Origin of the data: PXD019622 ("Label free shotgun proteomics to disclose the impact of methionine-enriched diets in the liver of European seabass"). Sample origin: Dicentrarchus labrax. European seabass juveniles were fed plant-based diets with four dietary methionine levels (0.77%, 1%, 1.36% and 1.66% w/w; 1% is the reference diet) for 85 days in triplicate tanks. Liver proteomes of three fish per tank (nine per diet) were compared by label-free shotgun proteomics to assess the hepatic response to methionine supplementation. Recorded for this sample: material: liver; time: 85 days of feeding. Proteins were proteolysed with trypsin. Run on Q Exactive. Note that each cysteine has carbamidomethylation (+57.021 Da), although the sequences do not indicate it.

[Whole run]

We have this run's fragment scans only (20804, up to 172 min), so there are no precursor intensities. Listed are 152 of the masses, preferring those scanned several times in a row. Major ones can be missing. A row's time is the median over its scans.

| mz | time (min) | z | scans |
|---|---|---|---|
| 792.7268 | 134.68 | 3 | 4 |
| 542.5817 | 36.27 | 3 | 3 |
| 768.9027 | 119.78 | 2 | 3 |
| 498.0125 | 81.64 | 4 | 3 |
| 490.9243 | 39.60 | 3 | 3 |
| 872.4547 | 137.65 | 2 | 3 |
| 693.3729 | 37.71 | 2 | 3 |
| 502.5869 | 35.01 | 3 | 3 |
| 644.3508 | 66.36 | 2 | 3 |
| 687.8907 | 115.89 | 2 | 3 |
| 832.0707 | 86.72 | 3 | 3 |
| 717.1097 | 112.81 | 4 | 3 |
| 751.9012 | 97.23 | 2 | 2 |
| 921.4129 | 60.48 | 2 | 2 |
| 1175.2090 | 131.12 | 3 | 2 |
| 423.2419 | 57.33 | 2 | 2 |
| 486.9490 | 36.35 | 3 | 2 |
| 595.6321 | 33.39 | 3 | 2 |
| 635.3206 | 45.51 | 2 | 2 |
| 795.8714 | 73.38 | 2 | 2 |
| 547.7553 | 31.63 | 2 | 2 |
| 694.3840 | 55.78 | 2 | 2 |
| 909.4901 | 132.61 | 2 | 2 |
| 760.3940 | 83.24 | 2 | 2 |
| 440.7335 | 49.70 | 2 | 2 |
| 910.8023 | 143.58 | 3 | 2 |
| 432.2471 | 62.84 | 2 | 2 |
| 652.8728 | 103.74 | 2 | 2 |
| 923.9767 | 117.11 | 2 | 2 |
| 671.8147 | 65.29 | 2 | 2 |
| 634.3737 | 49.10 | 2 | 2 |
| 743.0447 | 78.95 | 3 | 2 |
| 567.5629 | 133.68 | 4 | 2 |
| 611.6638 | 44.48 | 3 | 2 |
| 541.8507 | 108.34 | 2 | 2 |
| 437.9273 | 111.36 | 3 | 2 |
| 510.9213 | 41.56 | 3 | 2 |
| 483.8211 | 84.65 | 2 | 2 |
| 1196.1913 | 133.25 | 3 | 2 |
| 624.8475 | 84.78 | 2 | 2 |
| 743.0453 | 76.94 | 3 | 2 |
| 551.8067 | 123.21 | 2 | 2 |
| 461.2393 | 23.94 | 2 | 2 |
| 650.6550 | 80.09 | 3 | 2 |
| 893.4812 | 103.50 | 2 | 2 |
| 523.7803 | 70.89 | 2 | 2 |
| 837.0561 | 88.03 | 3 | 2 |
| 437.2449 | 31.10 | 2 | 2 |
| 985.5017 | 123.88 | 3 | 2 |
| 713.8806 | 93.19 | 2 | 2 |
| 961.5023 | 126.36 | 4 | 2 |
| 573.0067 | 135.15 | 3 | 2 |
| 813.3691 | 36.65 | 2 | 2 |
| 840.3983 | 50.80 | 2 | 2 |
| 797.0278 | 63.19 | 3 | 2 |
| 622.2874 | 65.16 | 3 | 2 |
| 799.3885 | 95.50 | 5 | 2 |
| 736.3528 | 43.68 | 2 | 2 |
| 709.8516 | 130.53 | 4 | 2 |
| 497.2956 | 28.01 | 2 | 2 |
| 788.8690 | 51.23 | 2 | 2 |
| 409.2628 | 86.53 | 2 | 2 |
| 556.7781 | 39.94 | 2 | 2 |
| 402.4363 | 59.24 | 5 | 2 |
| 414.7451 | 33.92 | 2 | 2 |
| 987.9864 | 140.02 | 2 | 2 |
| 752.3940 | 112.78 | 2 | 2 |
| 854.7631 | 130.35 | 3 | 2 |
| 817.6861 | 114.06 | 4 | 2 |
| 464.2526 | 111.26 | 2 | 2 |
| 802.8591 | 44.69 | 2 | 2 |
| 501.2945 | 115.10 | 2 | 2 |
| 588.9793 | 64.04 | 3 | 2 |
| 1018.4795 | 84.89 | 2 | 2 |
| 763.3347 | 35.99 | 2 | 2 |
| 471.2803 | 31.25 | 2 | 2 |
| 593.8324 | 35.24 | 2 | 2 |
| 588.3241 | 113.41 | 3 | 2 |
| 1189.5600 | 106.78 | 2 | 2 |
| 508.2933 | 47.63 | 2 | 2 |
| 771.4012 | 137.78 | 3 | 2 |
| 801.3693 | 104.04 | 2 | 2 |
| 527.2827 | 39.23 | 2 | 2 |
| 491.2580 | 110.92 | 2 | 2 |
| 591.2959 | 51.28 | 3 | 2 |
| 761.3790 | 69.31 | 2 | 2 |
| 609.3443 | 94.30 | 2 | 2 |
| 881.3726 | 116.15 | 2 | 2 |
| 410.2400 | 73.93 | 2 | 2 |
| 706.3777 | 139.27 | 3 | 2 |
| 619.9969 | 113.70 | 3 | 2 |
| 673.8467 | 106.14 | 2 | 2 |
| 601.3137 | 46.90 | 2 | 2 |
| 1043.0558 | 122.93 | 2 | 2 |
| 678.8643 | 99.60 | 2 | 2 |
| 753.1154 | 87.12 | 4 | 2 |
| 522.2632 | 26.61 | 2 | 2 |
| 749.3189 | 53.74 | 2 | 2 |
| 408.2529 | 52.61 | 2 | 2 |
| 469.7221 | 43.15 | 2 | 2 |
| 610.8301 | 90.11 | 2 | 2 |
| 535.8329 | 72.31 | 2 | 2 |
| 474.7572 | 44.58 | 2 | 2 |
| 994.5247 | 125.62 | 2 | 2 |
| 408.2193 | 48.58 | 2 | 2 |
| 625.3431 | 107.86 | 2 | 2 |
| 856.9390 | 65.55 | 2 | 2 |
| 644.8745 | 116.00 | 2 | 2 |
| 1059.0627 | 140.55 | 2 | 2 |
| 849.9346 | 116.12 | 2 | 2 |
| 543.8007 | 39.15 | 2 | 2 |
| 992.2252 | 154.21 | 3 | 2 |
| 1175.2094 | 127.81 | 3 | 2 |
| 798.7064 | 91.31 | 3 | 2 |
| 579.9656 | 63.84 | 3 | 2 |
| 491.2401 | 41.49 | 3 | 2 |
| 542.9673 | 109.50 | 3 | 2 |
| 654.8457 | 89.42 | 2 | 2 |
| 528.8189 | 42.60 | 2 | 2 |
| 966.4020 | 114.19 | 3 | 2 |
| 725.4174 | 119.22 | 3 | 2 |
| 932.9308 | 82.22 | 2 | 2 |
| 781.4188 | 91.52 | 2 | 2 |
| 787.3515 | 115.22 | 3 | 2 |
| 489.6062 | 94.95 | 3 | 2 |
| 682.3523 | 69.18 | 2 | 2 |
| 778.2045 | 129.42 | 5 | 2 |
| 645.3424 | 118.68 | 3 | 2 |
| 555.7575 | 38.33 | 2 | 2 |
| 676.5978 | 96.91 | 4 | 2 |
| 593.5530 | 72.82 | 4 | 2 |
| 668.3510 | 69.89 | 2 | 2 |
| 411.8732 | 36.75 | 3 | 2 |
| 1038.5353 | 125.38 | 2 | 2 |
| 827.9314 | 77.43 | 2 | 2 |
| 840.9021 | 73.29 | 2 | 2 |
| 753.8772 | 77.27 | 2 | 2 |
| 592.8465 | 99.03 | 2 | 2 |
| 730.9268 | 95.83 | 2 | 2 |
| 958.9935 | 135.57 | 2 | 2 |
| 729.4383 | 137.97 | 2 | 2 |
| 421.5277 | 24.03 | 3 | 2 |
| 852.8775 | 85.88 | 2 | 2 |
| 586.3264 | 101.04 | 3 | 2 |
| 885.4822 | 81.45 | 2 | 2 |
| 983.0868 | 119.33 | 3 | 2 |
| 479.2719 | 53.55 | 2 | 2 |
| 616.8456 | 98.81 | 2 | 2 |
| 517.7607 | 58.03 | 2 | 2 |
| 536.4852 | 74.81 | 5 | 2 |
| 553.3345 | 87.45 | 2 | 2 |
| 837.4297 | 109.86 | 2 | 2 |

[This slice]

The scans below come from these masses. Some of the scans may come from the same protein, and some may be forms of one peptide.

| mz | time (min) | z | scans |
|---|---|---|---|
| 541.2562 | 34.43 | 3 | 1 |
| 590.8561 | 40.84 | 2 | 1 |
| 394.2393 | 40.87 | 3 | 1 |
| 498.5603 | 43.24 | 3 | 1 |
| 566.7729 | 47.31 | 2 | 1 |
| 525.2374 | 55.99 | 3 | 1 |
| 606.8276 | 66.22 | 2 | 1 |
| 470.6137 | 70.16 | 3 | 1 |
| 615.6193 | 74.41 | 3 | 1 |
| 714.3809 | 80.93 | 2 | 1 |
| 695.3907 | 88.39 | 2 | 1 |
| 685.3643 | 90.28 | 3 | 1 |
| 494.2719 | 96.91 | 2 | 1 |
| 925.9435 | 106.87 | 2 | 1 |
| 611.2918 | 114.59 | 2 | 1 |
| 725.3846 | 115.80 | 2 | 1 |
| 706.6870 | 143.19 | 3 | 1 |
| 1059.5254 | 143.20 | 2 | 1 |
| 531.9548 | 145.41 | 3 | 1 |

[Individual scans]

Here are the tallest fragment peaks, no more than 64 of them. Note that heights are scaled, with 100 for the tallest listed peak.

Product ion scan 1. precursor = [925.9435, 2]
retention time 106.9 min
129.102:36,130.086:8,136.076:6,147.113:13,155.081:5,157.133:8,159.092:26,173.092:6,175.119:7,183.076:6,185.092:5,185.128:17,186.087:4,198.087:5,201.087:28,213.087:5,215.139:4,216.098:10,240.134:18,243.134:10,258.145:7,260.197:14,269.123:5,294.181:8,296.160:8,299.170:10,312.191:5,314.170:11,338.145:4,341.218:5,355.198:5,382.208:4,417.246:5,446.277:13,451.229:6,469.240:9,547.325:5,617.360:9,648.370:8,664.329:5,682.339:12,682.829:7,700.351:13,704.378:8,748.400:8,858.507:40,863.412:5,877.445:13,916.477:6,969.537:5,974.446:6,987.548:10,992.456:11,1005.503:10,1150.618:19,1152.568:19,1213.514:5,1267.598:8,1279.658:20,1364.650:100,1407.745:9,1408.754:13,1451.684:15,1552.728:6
Ranked matches:
- LANTSPDFQEMSLLER (prob. 90%)
From: SAC domain-containing protein (sacm1la, A0A8P4KLG7)
What each peak is: 1364.65: y(11), 1152.57: y(9), 185.13: b(2), 1451.68: y(12), 877.45: y(7), 299.17: b(3), 1005.50: y(8), 469.24: b(5)-H2O, 617.36: y(5), 748.40: y(6), 157.13: a(2), 1267.60: y(10), 175.12: y(1), 682.83: y(11)^2, 1552.73: y(13), 417.25: y(3), 382.21: b(4)-H2O

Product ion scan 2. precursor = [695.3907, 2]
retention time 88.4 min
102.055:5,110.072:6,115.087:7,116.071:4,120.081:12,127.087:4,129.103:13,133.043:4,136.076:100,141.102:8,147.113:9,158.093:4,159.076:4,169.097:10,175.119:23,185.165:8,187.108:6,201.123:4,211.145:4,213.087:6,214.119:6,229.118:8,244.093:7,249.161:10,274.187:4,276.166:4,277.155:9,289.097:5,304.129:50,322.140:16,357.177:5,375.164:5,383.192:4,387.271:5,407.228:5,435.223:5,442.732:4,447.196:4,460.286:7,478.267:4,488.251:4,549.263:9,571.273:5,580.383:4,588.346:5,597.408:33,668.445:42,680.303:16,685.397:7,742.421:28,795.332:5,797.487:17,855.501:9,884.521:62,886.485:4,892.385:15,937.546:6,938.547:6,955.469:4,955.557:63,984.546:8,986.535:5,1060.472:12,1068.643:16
Ranked matches:
- GTYLASEAPILVR (prob. 99%)
From: Large ribosomal subunit protein uL24m (mrpl24, A0A8P4GII8)
What each peak is: 136.08: Y immonium, 955.56: y(9), 884.52: y(8), 304.13: b(3)-H2O, 668.45: y(6), 597.41: y(5), 175.12: y(1), 797.49: y(7), 322.14: b(3), 1068.64: y(10), 249.16: int YL-CO, 169.10: int AP, 277.16: int YL, 141.10: int AP-CO, 938.55: y(9)-H2O isotope, 937.55: y(9)-H2O, 435.22: b(4), 407.23: a(4), 387.27: y(3), 102.06: E immonium, 488.25: b(5)-H2O, 274.19: y(2), 211.15: int PI, 159.08: b(2), 158.09: y(1)-NH3, 580.38: y(5)-NH3

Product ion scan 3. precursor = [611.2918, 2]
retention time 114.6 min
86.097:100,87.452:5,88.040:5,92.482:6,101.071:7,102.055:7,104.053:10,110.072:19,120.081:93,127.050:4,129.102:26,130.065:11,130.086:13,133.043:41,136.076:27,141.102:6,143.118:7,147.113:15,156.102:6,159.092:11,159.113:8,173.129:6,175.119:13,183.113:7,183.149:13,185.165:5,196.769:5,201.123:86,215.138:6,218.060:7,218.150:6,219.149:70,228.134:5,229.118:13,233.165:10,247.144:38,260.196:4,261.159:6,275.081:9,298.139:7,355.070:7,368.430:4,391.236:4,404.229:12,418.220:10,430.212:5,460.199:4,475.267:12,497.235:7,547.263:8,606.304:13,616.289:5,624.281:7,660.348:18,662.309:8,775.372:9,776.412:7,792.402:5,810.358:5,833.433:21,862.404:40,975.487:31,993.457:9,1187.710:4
Ranked matches:
- DICGGLMAWAK (prob. 99%)
From: Adenylyltransferase and sulfurtransferase MOCS3 (MOCS3, A0A8C4DKG5)
What each peak is: 86.10: L/I immonium, 201.12: a(2), 133.04: C(cam) immonium, 129.10: y(1)-H2O, 833.43: y(8), 147.11: y(1), 130.09: y(1)-NH3, 606.30: y(5), 229.12: b(2), 475.27: y(4), 404.23: y(3), 159.09: W immonium, 104.05: M immonium, 993.46: y(9), 275.08: int CGG, 776.41: y(7), 497.24: y(9)^2, 218.15: y(2), 88.04: a(1), 228.13: int GGL, 460.20: int MAWA

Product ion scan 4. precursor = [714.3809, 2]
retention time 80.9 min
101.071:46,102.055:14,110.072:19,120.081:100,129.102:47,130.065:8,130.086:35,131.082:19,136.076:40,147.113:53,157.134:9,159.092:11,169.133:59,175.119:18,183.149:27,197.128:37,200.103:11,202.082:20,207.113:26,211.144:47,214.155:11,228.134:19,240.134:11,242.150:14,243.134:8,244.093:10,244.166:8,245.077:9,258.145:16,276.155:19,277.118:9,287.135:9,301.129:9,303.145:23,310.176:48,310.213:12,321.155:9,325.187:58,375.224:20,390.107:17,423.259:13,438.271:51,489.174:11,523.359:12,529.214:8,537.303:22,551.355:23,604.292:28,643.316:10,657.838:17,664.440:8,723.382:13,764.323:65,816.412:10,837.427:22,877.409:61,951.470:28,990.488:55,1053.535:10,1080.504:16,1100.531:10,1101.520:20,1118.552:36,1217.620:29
Ranked matches:
- IPVQLLCGGDVEK (prob. 99%)
From: Copine-3 (LOC127369596, A0A8C4H6K2)
What each peak is: 764.32: y(7), 877.41: y(8), 169.13: int PV-CO, 325.19: int PVQ, 990.49: y(9), 147.11: y(1), 438.27: b(4), 129.10: y(1)-H2O, 211.14: b(2), 101.07: Q immonium, 197.13: int PV, 1118.55: y(10), 130.09: y(1)-NH3, 1217.62: y(11), 604.29: y(6), 183.15: a(2), 551.36: b(5), 375.22: y(3), 1101.52: y(10)-NH3, 228.13: int VQ, 276.16: y(2), 390.11: int CGGD, 657.84: y(12)^2, 258.15: y(2)-H2O, 242.15: int QL, 102.06: E immonium, 310.21: b(3), 523.36: a(5), 214.16: int QL-CO, 1100.53: y(10)-H2O, 1053.54: b(10), 664.44: b(6)
Further peaks fit a co-eluting peptide: GGSFENNWNIYK, charge 2, m/z 714.83; its peaks: 202.08: b(3), 310.18: y(2), 423.26: y(3), 537.30: y(4), 723.38: y(5), 837.43: y(6), 951.47: y(7), 1080.50: y(8)

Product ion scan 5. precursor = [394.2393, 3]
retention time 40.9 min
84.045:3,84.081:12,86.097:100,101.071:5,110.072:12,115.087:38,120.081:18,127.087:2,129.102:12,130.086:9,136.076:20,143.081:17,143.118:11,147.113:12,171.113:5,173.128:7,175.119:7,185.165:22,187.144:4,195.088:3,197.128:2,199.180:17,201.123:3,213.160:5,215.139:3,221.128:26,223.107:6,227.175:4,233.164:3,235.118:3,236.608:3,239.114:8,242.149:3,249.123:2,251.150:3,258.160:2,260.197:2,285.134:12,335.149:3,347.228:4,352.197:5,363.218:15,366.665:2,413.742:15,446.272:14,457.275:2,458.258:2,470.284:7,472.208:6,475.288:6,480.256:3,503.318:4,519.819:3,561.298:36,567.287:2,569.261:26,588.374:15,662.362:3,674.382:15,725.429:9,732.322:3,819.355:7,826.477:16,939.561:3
Ranked matches:
- AAVITHLQSLK (prob. 99%)
From: long-chain-fatty-acid--CoA ligase (A0A8P4GLC7)
What each peak is: 86.10: L/I immonium, 115.09: a(2), 185.17: int VI-CO, 143.08: b(2), 826.48: y(7), 363.22: y(6)^2, 413.74: y(7)^2, 588.37: y(5), 110.07: H immonium, 129.10: y(1)-H2O, 147.11: y(1), 84.08: K-NH3 immonium, 143.12: int AV-CO, 725.43: y(6), 130.09: y(1)-NH3, 239.11: int TH, 470.28: y(8)^2, 173.13: int SL-CO, 475.29: y(4), 352.20: int ITH, 213.16: int VI, 171.11: int AV, 101.07: Q immonium, 347.23: y(3), 187.14: int IT-CO, 201.12: int SL, 84.05: Q-NH3 immonium, 251.15: int HL, 480.26: int THLQ, 215.14: int IT, 519.82: y(9)^2, 242.15: b(3), 939.56: y(8), 260.20: y(2), 197.13: int IT-H2O, 458.26: y(4)-NH3, 457.28: y(4)-H2O
Further peaks fit a co-eluting peptide: TFLSYPHCR, charge 3, m/z 394.19; its peaks: 175.12: y(1), 249.12: b(2), 335.15: y(2), 472.21: y(3), 569.26: y(4), 732.32: y(5), 819.36: y(6)

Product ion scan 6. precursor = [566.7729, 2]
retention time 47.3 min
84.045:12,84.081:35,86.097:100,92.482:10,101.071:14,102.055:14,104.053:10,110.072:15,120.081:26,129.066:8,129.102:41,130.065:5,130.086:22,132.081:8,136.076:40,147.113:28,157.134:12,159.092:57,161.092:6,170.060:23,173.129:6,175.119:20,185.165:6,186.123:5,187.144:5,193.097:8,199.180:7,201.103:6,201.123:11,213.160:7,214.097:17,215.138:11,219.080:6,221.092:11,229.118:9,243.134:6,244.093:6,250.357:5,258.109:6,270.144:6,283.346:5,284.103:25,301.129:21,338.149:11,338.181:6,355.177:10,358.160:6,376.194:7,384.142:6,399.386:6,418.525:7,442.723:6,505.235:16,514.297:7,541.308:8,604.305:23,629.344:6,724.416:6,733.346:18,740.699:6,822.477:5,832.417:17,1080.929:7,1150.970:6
Ranked matches:
- WNVEVESNR (prob. 99%)
From: TFIIS N-terminal domain-containing protein (LOC127362773, A0A8P4G9H5)
What each peak is: 159.09: W immonium, 284.10: b(2)-NH3, 604.31: y(5), 301.13: b(2), 175.12: y(1), 733.35: y(6), 832.42: y(7), 505.24: y(4), 102.06: E immonium, 84.05: E-H2O immonium, 376.19: y(3), 358.16: int EVE

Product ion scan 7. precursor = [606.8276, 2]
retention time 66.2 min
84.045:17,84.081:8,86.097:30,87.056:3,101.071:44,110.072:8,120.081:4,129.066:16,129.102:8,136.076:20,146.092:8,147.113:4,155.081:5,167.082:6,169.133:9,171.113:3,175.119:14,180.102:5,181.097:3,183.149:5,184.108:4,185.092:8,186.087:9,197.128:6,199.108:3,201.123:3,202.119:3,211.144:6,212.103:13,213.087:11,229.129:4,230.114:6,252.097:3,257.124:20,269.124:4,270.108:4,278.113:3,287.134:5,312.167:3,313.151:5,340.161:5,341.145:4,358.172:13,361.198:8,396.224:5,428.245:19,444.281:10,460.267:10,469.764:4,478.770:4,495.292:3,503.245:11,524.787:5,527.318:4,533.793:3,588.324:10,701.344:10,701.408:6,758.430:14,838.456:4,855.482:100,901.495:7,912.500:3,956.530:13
Ranked matches:
- AGQTPGLQVWR (prob. 99%)
From: Gelsolin (gsna, A0A8C4GNV4)
What each peak is: 855.48: y(7), 101.07: a(2), 86.10: L/I immonium, 257.12: b(3), 428.25: y(7)^2, 84.05: Q-NH3 immonium, 129.07: b(2), 758.43: y(6), 175.12: y(1), 358.17: b(4), 212.10: int QT-H2O, 956.53: y(8), 588.32: y(4), 460.27: y(3), 186.09: int GQ, 361.20: y(2), 701.41: y(5), 230.11: int QT, 396.22: int PGLQ, 340.16: b(4)-H2O, 287.13: int GQT, 155.08: int PG, 341.15: b(4)-NH3, 478.77: y(8)^2, 269.12: int GQT-H2O, 229.13: a(3), 838.46: y(7)-NH3, 469.76: y(8)-H2O^2, 495.29: int PGLQV, 199.11: int TP, 171.11: int GL, 181.10: int TP-H2O, 202.12: int QT-CO, 533.79: y(9)-H2O^2

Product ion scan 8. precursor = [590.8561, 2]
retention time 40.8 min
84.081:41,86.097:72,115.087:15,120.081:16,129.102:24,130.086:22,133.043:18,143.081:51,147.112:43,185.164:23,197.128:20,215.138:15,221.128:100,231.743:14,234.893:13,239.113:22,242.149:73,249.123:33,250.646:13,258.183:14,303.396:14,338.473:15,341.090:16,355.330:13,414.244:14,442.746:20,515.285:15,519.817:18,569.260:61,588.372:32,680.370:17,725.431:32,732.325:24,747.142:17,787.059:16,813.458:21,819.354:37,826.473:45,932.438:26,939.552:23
The same neutral mass as scan 5, in a different charge state and at about the same time. The peaks in common include scan 5's b(2), b(3), y(1), y(5), y(6), y(7), y(8) and y(9)^2.
Ranked matches:
- AAVITHLQSLK (prob. 99%)
From: long-chain-fatty-acid--CoA ligase (A0A8P4GLC7)
What each peak is: 242.15: b(3), 86.10: L/I immonium, 143.08: b(2), 826.47: y(7), 147.11: y(1), 84.08: K-NH3 immonium, 725.43: y(6), 588.37: y(5), 129.10: y(1)-H2O, 939.55: y(8), 130.09: y(1)-NH3, 519.82: y(9)^2, 115.09: a(2)

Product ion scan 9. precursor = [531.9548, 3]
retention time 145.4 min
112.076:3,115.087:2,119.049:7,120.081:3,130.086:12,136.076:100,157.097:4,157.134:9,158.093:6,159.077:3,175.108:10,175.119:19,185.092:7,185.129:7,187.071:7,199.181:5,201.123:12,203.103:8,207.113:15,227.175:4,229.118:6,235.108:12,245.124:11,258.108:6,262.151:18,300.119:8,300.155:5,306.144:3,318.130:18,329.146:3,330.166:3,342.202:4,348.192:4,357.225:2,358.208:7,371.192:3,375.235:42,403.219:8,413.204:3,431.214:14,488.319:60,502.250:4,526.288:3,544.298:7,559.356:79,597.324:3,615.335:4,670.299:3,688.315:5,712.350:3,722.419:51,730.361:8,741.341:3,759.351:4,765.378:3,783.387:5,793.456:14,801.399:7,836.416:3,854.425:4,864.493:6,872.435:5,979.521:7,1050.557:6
Ranked matches:
- TTDIIADAAYAILSR (prob. 99%)
From: Hydroxysteroid dehydrogenase-like protein 2 (LOC127367653, A0A8P4KP60)
What each peak is: 136.08: Y immonium, 559.36: y(5), 488.32: y(4), 722.42: y(6), 375.24: y(3), 175.12: y(1), 318.13: b(3), 262.15: y(2), 207.11: int AY-CO, 793.46: y(7), 431.21: b(4), 201.12: int LS, 235.11: int AY, 245.12: y(2)-NH3, 175.11: a(2), 157.13: int IA-CO, 203.10: b(2), 730.36: b(7), 300.12: b(3)-H2O, 403.22: a(4), 544.30: b(5), 801.40: b(8), 185.13: int IA, 979.52: y(9), 358.21: y(3)-NH3, 187.07: int AD, 185.09: b(2)-H2O, 1050.56: y(10), 229.12: int DI, 258.11: int ADA, 158.09: y(1)-NH3, 864.49: y(8), 300.16: int IAD, 872.44: b(9), 199.18: int II-CO, 783.39: b(8)-H2O, 227.18: int II, 854.43: b(9)-H2O, 615.34: b(6), 348.19: int YAI, 342.20: int DII, 330.17: int TDI, 306.14: int AAY, 413.20: b(4)-H2O, 712.35: b(7)-H2O, 597.32: b(6)-H2O, 159.08: int AD-CO, 371.19: int IADA, 329.15: int ADAA, 357.23: y(3)-H2O

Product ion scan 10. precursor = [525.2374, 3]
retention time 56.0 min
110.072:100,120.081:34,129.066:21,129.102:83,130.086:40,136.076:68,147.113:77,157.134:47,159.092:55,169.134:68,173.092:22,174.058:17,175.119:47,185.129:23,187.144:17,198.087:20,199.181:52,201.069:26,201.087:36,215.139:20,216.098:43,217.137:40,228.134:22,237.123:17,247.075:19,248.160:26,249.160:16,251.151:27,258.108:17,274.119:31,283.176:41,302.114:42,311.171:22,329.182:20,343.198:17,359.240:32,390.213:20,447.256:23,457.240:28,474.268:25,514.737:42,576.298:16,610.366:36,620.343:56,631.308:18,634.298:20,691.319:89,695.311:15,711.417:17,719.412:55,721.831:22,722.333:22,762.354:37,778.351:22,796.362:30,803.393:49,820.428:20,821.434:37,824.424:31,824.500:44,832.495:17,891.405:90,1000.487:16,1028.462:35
Ranked matches:
- MDWLHGEEEAQTK (prob. 99%)
From: AAA+ ATPase domain-containing protein (atad3, A0A8P4FW10)
What each peak is: 110.07: H immonium, 891.41: y(8), 129.10: y(1)-H2O, 147.11: y(1), 159.09: W immonium, 514.74: y(9)^2, 130.09: y(1)-NH3, 1028.46: y(9), 248.16: y(2), 447.26: y(4), 722.33: y(12)^2 isotope, 721.83: y(12)^2, 247.08: b(2), 576.30: y(5)
Further peaks fit a co-eluting peptide: LSGAQINEAGCDLAR, charge 3, m/z 525.59; its peaks: 175.12: y(1), 329.18: b(4), 359.24: y(3), 457.24: b(5), 474.27: y(4), 634.30: y(5), 691.32: y(6), 762.35: y(7)

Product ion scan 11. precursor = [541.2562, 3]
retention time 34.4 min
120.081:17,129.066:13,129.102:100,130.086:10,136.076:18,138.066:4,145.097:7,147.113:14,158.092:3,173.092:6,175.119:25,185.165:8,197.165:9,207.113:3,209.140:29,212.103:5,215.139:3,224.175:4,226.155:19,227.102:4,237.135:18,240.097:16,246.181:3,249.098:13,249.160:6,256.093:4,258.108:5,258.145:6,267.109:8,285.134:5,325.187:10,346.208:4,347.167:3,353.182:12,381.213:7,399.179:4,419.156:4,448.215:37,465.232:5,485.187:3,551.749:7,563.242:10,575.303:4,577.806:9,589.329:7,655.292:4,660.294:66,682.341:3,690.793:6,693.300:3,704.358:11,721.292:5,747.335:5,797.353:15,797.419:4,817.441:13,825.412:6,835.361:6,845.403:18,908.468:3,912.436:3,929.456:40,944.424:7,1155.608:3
Ranked matches:
- KLYDSAFHPDTGDR (prob. 99%)
From: Sidoreflexin (sfxn2, A0A8C4INY6)
What each peak is: 660.29: y(6), 448.22: y(4), 175.12: y(1), 136.08: Y immonium, 120.08: F immonium, 797.35: y(7), 563.24: y(5), 551.75: y(10)^2, 944.42: y(8), 690.79: y(12)^2, 825.41: b(7), 747.34: y(13)^2, 224.18: b(2)-H2O, 399.18: y(7)^2, 797.42: a(7), 158.09: y(1)-NH3, 347.17: y(3)

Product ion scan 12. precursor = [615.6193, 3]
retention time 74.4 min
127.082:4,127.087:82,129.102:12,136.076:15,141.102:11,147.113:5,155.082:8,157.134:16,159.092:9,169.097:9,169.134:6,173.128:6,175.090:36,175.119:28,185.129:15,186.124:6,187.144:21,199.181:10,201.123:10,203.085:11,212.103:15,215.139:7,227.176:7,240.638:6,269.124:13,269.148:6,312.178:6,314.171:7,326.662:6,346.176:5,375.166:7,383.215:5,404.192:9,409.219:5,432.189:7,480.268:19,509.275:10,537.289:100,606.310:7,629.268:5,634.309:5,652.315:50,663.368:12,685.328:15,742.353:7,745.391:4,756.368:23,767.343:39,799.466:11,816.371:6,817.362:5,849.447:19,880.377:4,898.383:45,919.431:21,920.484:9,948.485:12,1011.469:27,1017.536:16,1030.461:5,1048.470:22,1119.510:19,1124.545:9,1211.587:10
Ranked matches:
- TPSDGSMPM(+15.99)PPPPGAPHR (prob. 30%)
- AMGPNYSIIMDNGPAHR with an M+1 precursor (prob. 25%)
- TPSDGSM(+15.99)PMPPPPGAPHR (prob. 15%)
From: mitogen-activated protein kinase kinase kinase (map3k10, A0A8P4GDV3), if the peptide is right
What each peak is, assuming the first: 537.29: y(5), 175.12: y(1), 480.27: y(4), 685.33: y(13)-H2O^2, 312.18: y(2), 240.64: y(4)^2, 269.15: y(5)^2
Further peaks fit a co-eluting peptide: TIPAWASVTASK, charge 2, m/z 616.34; its peaks: 147.11: y(1), 215.14: b(2), 663.37: y(7), 849.45: y(8), 920.48: y(9), 1017.54: y(10)

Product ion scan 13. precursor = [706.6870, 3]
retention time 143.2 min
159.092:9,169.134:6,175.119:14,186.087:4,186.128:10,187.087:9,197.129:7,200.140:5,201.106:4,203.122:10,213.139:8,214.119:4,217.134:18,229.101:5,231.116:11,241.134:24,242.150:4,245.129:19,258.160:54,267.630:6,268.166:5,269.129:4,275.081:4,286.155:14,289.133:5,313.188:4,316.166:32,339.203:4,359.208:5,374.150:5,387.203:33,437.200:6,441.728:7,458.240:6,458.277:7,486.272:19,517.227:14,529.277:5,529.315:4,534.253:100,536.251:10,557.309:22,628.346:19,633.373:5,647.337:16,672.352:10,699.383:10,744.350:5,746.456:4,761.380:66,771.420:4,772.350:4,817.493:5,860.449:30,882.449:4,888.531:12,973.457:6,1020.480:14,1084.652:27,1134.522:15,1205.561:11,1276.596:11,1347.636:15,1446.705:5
Ranked matches:
- WVPFAAVAAANCVNIPMMR (prob. 99%)
From: Sidoreflexin (sfxn2, A0A8C4INY6)
What each peak is: 534.25: y(4), 761.38: y(6), 258.16: a(2), 387.20: int PFAA, 316.17: int PFA, 860.45: y(7), 557.31: int PFAAVA, 486.27: int PFAAV, 245.13: int PF, 217.13: int PF-CO, 647.34: y(5), 1134.52: y(9), 1347.64: y(12), 175.12: y(1), 517.23: y(4)-NH3, 286.16: b(2), 1020.48: y(8), 1205.56: y(10), 1276.60: y(11), 672.35: b(6), 159.09: W immonium, 197.13: int VP, 437.20: y(3), 267.63: y(4)^2, 169.13: int VP-CO, 744.35: y(6)-NH3, 229.10: int PM, 374.15: int NCV, 289.13: y(2)-NH3, 1446.71: y(13), 771.42: b(7), 242.15: int AAV, 275.08: int NC, 201.11: int PM-CO, 214.12: int VN, 313.19: int AAVA, 186.09: int AN

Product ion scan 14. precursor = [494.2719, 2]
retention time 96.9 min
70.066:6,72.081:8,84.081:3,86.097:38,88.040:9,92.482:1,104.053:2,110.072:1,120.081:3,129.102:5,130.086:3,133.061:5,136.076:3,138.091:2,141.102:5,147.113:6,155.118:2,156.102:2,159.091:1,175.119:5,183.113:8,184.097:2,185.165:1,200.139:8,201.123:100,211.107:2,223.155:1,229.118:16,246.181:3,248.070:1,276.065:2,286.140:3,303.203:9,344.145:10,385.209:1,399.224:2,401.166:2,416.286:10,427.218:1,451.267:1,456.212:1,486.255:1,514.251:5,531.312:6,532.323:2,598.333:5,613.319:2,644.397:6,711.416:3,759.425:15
Ranked matches:
- DLDLDLGVK (prob. 99%)
From: Sex hormone-binding globulin (shbg, Q5MNV9)
What each peak is: 201.12: a(2), 86.10: L/I immonium, 229.12: b(2), 759.43: y(7), 416.29: y(4), 344.15: b(3), 88.04: a(1), 303.20: y(3), 72.08: V immonium, 644.40: y(6), 147.11: y(1), 531.31: y(5), 129.10: y(1)-H2O, 130.09: y(1)-NH3, 84.08: K-NH3 immonium, 286.14: int DLG, 246.18: y(2), 211.11: b(2)-H2O, 399.22: int LDLG, 385.21: int DLGV

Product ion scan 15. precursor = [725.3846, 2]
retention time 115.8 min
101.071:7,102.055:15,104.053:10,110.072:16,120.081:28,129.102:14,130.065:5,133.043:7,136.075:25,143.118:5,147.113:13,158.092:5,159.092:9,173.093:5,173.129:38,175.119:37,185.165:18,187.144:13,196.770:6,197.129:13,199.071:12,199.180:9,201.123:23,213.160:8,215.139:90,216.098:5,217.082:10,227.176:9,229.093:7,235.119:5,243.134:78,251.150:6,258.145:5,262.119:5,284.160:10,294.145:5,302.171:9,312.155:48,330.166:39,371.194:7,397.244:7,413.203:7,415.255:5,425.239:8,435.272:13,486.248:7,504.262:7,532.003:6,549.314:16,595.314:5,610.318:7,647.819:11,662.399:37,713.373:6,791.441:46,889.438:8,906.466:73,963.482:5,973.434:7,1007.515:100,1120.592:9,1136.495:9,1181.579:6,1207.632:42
Ranked matches: none found

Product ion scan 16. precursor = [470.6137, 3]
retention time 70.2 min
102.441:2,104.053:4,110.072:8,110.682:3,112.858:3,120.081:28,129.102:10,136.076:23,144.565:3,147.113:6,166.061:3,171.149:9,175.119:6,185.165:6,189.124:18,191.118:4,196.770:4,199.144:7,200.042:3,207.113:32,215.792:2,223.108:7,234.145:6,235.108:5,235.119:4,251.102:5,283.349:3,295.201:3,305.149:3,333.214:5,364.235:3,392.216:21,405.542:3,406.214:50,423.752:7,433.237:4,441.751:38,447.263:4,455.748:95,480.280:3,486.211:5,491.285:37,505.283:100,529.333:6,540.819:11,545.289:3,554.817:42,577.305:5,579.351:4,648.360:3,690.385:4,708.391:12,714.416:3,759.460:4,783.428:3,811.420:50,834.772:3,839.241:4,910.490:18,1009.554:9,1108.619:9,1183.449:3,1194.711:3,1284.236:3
Ranked matches:
- YPTSKLRYILR (prob. 80%)
From: YTH domain-containing family protein (ythdc1, A0A8P4G754), if the peptide is right
What each peak is: 505.28: b(8)^2, 136.08: Y immonium, 1009.55: b(8), 423.75: b(7)^2, 175.12: y(1), 577.31: b(5), 690.39: b(6)

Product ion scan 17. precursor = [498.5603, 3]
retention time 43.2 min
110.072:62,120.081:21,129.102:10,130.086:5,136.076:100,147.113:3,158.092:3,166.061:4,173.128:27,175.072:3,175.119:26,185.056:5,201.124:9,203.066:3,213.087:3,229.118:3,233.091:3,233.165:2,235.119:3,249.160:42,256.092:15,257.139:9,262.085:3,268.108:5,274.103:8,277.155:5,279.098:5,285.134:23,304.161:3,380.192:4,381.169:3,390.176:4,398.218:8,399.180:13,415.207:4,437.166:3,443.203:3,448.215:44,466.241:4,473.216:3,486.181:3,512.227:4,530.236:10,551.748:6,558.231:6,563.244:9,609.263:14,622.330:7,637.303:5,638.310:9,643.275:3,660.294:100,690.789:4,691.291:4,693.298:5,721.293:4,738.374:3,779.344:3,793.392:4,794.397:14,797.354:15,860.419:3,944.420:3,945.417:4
Compared with scan 11, this peptide measures about 128.09 Da lighter. The peaks in common include scan 11's y(4), y(5), y(6), y(7), y(7)^2, y(8), y(10)^2 and y(12)^2.
Ranked matches:
- LYDSAFHPDTGDR (prob. 99%)
From: Sidoreflexin (sfxn2, A0A8C4INY6)
What each peak is: 660.29: y(6), 136.08: Y immonium, 110.07: H immonium, 448.22: y(4), 249.16: a(2), 175.12: y(1), 285.13: int FH, 120.08: F immonium, 256.09: int DSA-H2O, 797.35: y(7), 609.26: y(11)^2, 399.18: y(7)^2, 563.24: y(5), 257.14: int FH-CO, 274.10: int DSA, 551.75: y(10)^2, 279.10: int YD, 277.16: b(2), 185.06: int DS-H2O, 691.29: y(12)^2 isotope, 690.79: y(12)^2, 390.18: y(7)-H2O^2, 158.09: y(1)-NH3, 437.17: int YDSA, 235.12: int HP, 213.09: int PD, 779.34: y(7)-H2O, 486.18: int PDTGD, 443.20: int SAFH, 944.42: y(8), 175.07: int DS-CO, 203.07: int DS

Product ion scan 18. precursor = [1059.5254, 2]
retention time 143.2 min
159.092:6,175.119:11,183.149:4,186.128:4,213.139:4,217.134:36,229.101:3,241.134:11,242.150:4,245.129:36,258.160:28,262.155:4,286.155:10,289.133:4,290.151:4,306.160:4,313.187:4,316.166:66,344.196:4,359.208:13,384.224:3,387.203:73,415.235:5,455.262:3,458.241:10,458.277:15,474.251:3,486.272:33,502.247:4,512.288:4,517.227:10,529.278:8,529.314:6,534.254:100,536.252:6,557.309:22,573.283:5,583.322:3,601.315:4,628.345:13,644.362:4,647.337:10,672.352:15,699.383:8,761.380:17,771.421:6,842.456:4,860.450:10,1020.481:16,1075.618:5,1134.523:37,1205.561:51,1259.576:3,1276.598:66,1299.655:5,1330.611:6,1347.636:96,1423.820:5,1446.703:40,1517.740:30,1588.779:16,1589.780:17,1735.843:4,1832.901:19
The same neutral mass as scan 13, in a different charge state and at about the same time. Recurring here: that scan's y(6), y(7), y(8), y(9), y(10), y(11), y(12) and y(13).
Ranked matches:
- WVPFAAVAAANCVNIPMMR (prob. 99%)
From: Sidoreflexin (sfxn2, A0A8C4INY6)
What each peak is: 534.25: y(4), 1347.64: y(12), 387.20: int PFAA, 1276.60: y(11), 316.17: int PFA, 1205.56: y(10), 1446.70: y(13), 1134.52: y(9), 217.13: int PF-CO, 245.13: int PF, 486.27: int PFAAV, 1517.74: y(14), 258.16: a(2), 557.31: int PFAAVA, 1832.90: y(17), 761.38: y(6), 1589.78: y(15) isotope, 1020.48: y(8), 1588.78: y(15), 672.35: b(6), 175.12: y(1), 286.16: b(2), 647.34: y(5), 517.23: y(4)-NH3, 860.45: y(7), 159.09: W immonium, 1330.61: y(12)-NH3, 771.42: b(7), 415.24: int VPFA, 1735.84: y(16), 313.19: int AAVA, 242.15: int AAV, 306.16: y(2), 601.32: b(5), 344.20: int VPF, 290.15: int FAA, 289.13: y(2)-NH3, 842.46: b(8), 229.10: int PM, 1259.58: y(11)-NH3

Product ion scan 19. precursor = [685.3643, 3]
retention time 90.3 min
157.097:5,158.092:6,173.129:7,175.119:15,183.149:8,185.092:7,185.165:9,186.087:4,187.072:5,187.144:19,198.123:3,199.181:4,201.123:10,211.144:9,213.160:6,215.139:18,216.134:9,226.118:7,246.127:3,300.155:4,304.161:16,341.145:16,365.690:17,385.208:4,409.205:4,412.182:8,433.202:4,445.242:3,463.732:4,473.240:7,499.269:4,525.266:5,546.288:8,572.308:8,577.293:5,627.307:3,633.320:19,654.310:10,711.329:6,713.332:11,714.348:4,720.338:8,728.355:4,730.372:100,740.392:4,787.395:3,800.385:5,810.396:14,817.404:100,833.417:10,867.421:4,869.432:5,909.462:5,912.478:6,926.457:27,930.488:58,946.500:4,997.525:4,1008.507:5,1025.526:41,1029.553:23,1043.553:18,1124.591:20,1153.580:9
Ranked matches:
- SKPQDALEGVVLSPSLEER (prob. 99%)
From: AAA+ ATPase domain-containing protein (atad3, A0A8P4FW10)
What each peak is: 730.37: y(6), 817.40: y(7), 930.49: y(8), 1025.53: b(10), 926.46: b(9), 1029.55: y(9), 1124.59: b(11), 633.32: y(5), 365.69: y(6)^2, 304.16: y(2), 341.15: int PQD, 175.12: y(1), 201.12: int LS, 654.31: int PQDALE, 185.17: int VL-CO, 216.13: b(2), 412.18: int PQDA, 546.29: y(4), 185.09: int SP, 226.12: int PQ, 173.13: int LS-CO, 912.48: y(8)-H2O, 158.09: y(1)-NH3, 213.16: int VL, 525.27: int PQDAL, 157.10: b(3)^2, 869.43: b(8), 187.07: int DA, 1008.51: b(10)-NH3, 800.39: y(7)-NH3, 300.16: int DAL, 740.39: b(7), 433.20: y(3), 385.21: int EGVV, 409.21: y(7)^2, 463.73: b(9)^2, 997.53: a(10), 198.12: b(2)-H2O, 627.31: b(6)

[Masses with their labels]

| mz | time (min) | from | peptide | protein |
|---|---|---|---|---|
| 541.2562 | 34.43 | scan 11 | KLYDSAFHPDTGDR | sfxn2 |
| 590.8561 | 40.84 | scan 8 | AAVITHLQSLK | long-chain-fatty-acid--CoA ligase (A0A8P4GLC7) |
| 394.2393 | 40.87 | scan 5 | AAVITHLQSLK | long-chain-fatty-acid--CoA ligase (A0A8P4GLC7) |
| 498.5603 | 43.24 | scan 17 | LYDSAFHPDTGDR | sfxn2 |
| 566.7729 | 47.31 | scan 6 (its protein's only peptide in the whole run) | WNVEVESNR | TFIIS N-terminal domain-containing protein (A0A8P4G9H5) (rests on one peptide) |
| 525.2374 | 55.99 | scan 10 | MDWLHGEEEAQTK | atad3 |
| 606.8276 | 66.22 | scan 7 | AGQTPGLQVWR | gsna |
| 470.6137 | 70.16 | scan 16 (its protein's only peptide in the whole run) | YPTSKLRYILR (uncertain) | ythdc1, if the peptide is right (rests on one peptide) |
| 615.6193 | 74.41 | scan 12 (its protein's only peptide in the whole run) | TPSDGSMPM(+15.99)PPPPGAPHR (only a guess) | map3k10, if the peptide is right (rests on one peptide) |
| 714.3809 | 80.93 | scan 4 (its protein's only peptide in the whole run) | IPVQLLCGGDVEK | Copine-3 (A0A8C4H6K2) (rests on one peptide) |
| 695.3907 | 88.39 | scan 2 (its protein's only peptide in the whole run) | GTYLASEAPILVR | mrpl24 (rests on one peptide) |
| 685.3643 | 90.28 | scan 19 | SKPQDALEGVVLSPSLEER | atad3 |
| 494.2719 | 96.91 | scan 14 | DLDLDLGVK | shbg |
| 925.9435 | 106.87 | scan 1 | LANTSPDFQEMSLLER | sacm1la |
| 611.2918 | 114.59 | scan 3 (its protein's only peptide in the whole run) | DICGGLMAWAK | MOCS3 (rests on one peptide) |
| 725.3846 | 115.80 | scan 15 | unassigned | - |
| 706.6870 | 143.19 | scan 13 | WVPFAAVAAANCVNIPMMR | sfxn2 |
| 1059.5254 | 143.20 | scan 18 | WVPFAAVAAANCVNIPMMR | sfxn2 |
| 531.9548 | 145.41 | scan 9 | TTDIIADAAYAILSR | Hydroxysteroid dehydrogenase-like protein 2 (A0A8P4KP60) |

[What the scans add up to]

- Scans 10 and 19: 2 peptides of AAA+ ATPase domain-containing protein (atad3, A0A8P4FW10). These scans cover residues 305-323 and 565-577 of its 688 residues.
- Scans 11, 13, 17 and 18: 3 peptides of Sidoreflexin (sfxn2, A0A8C4INY6). These scans cover residues 70-83 and 176-194 of its 320 residues.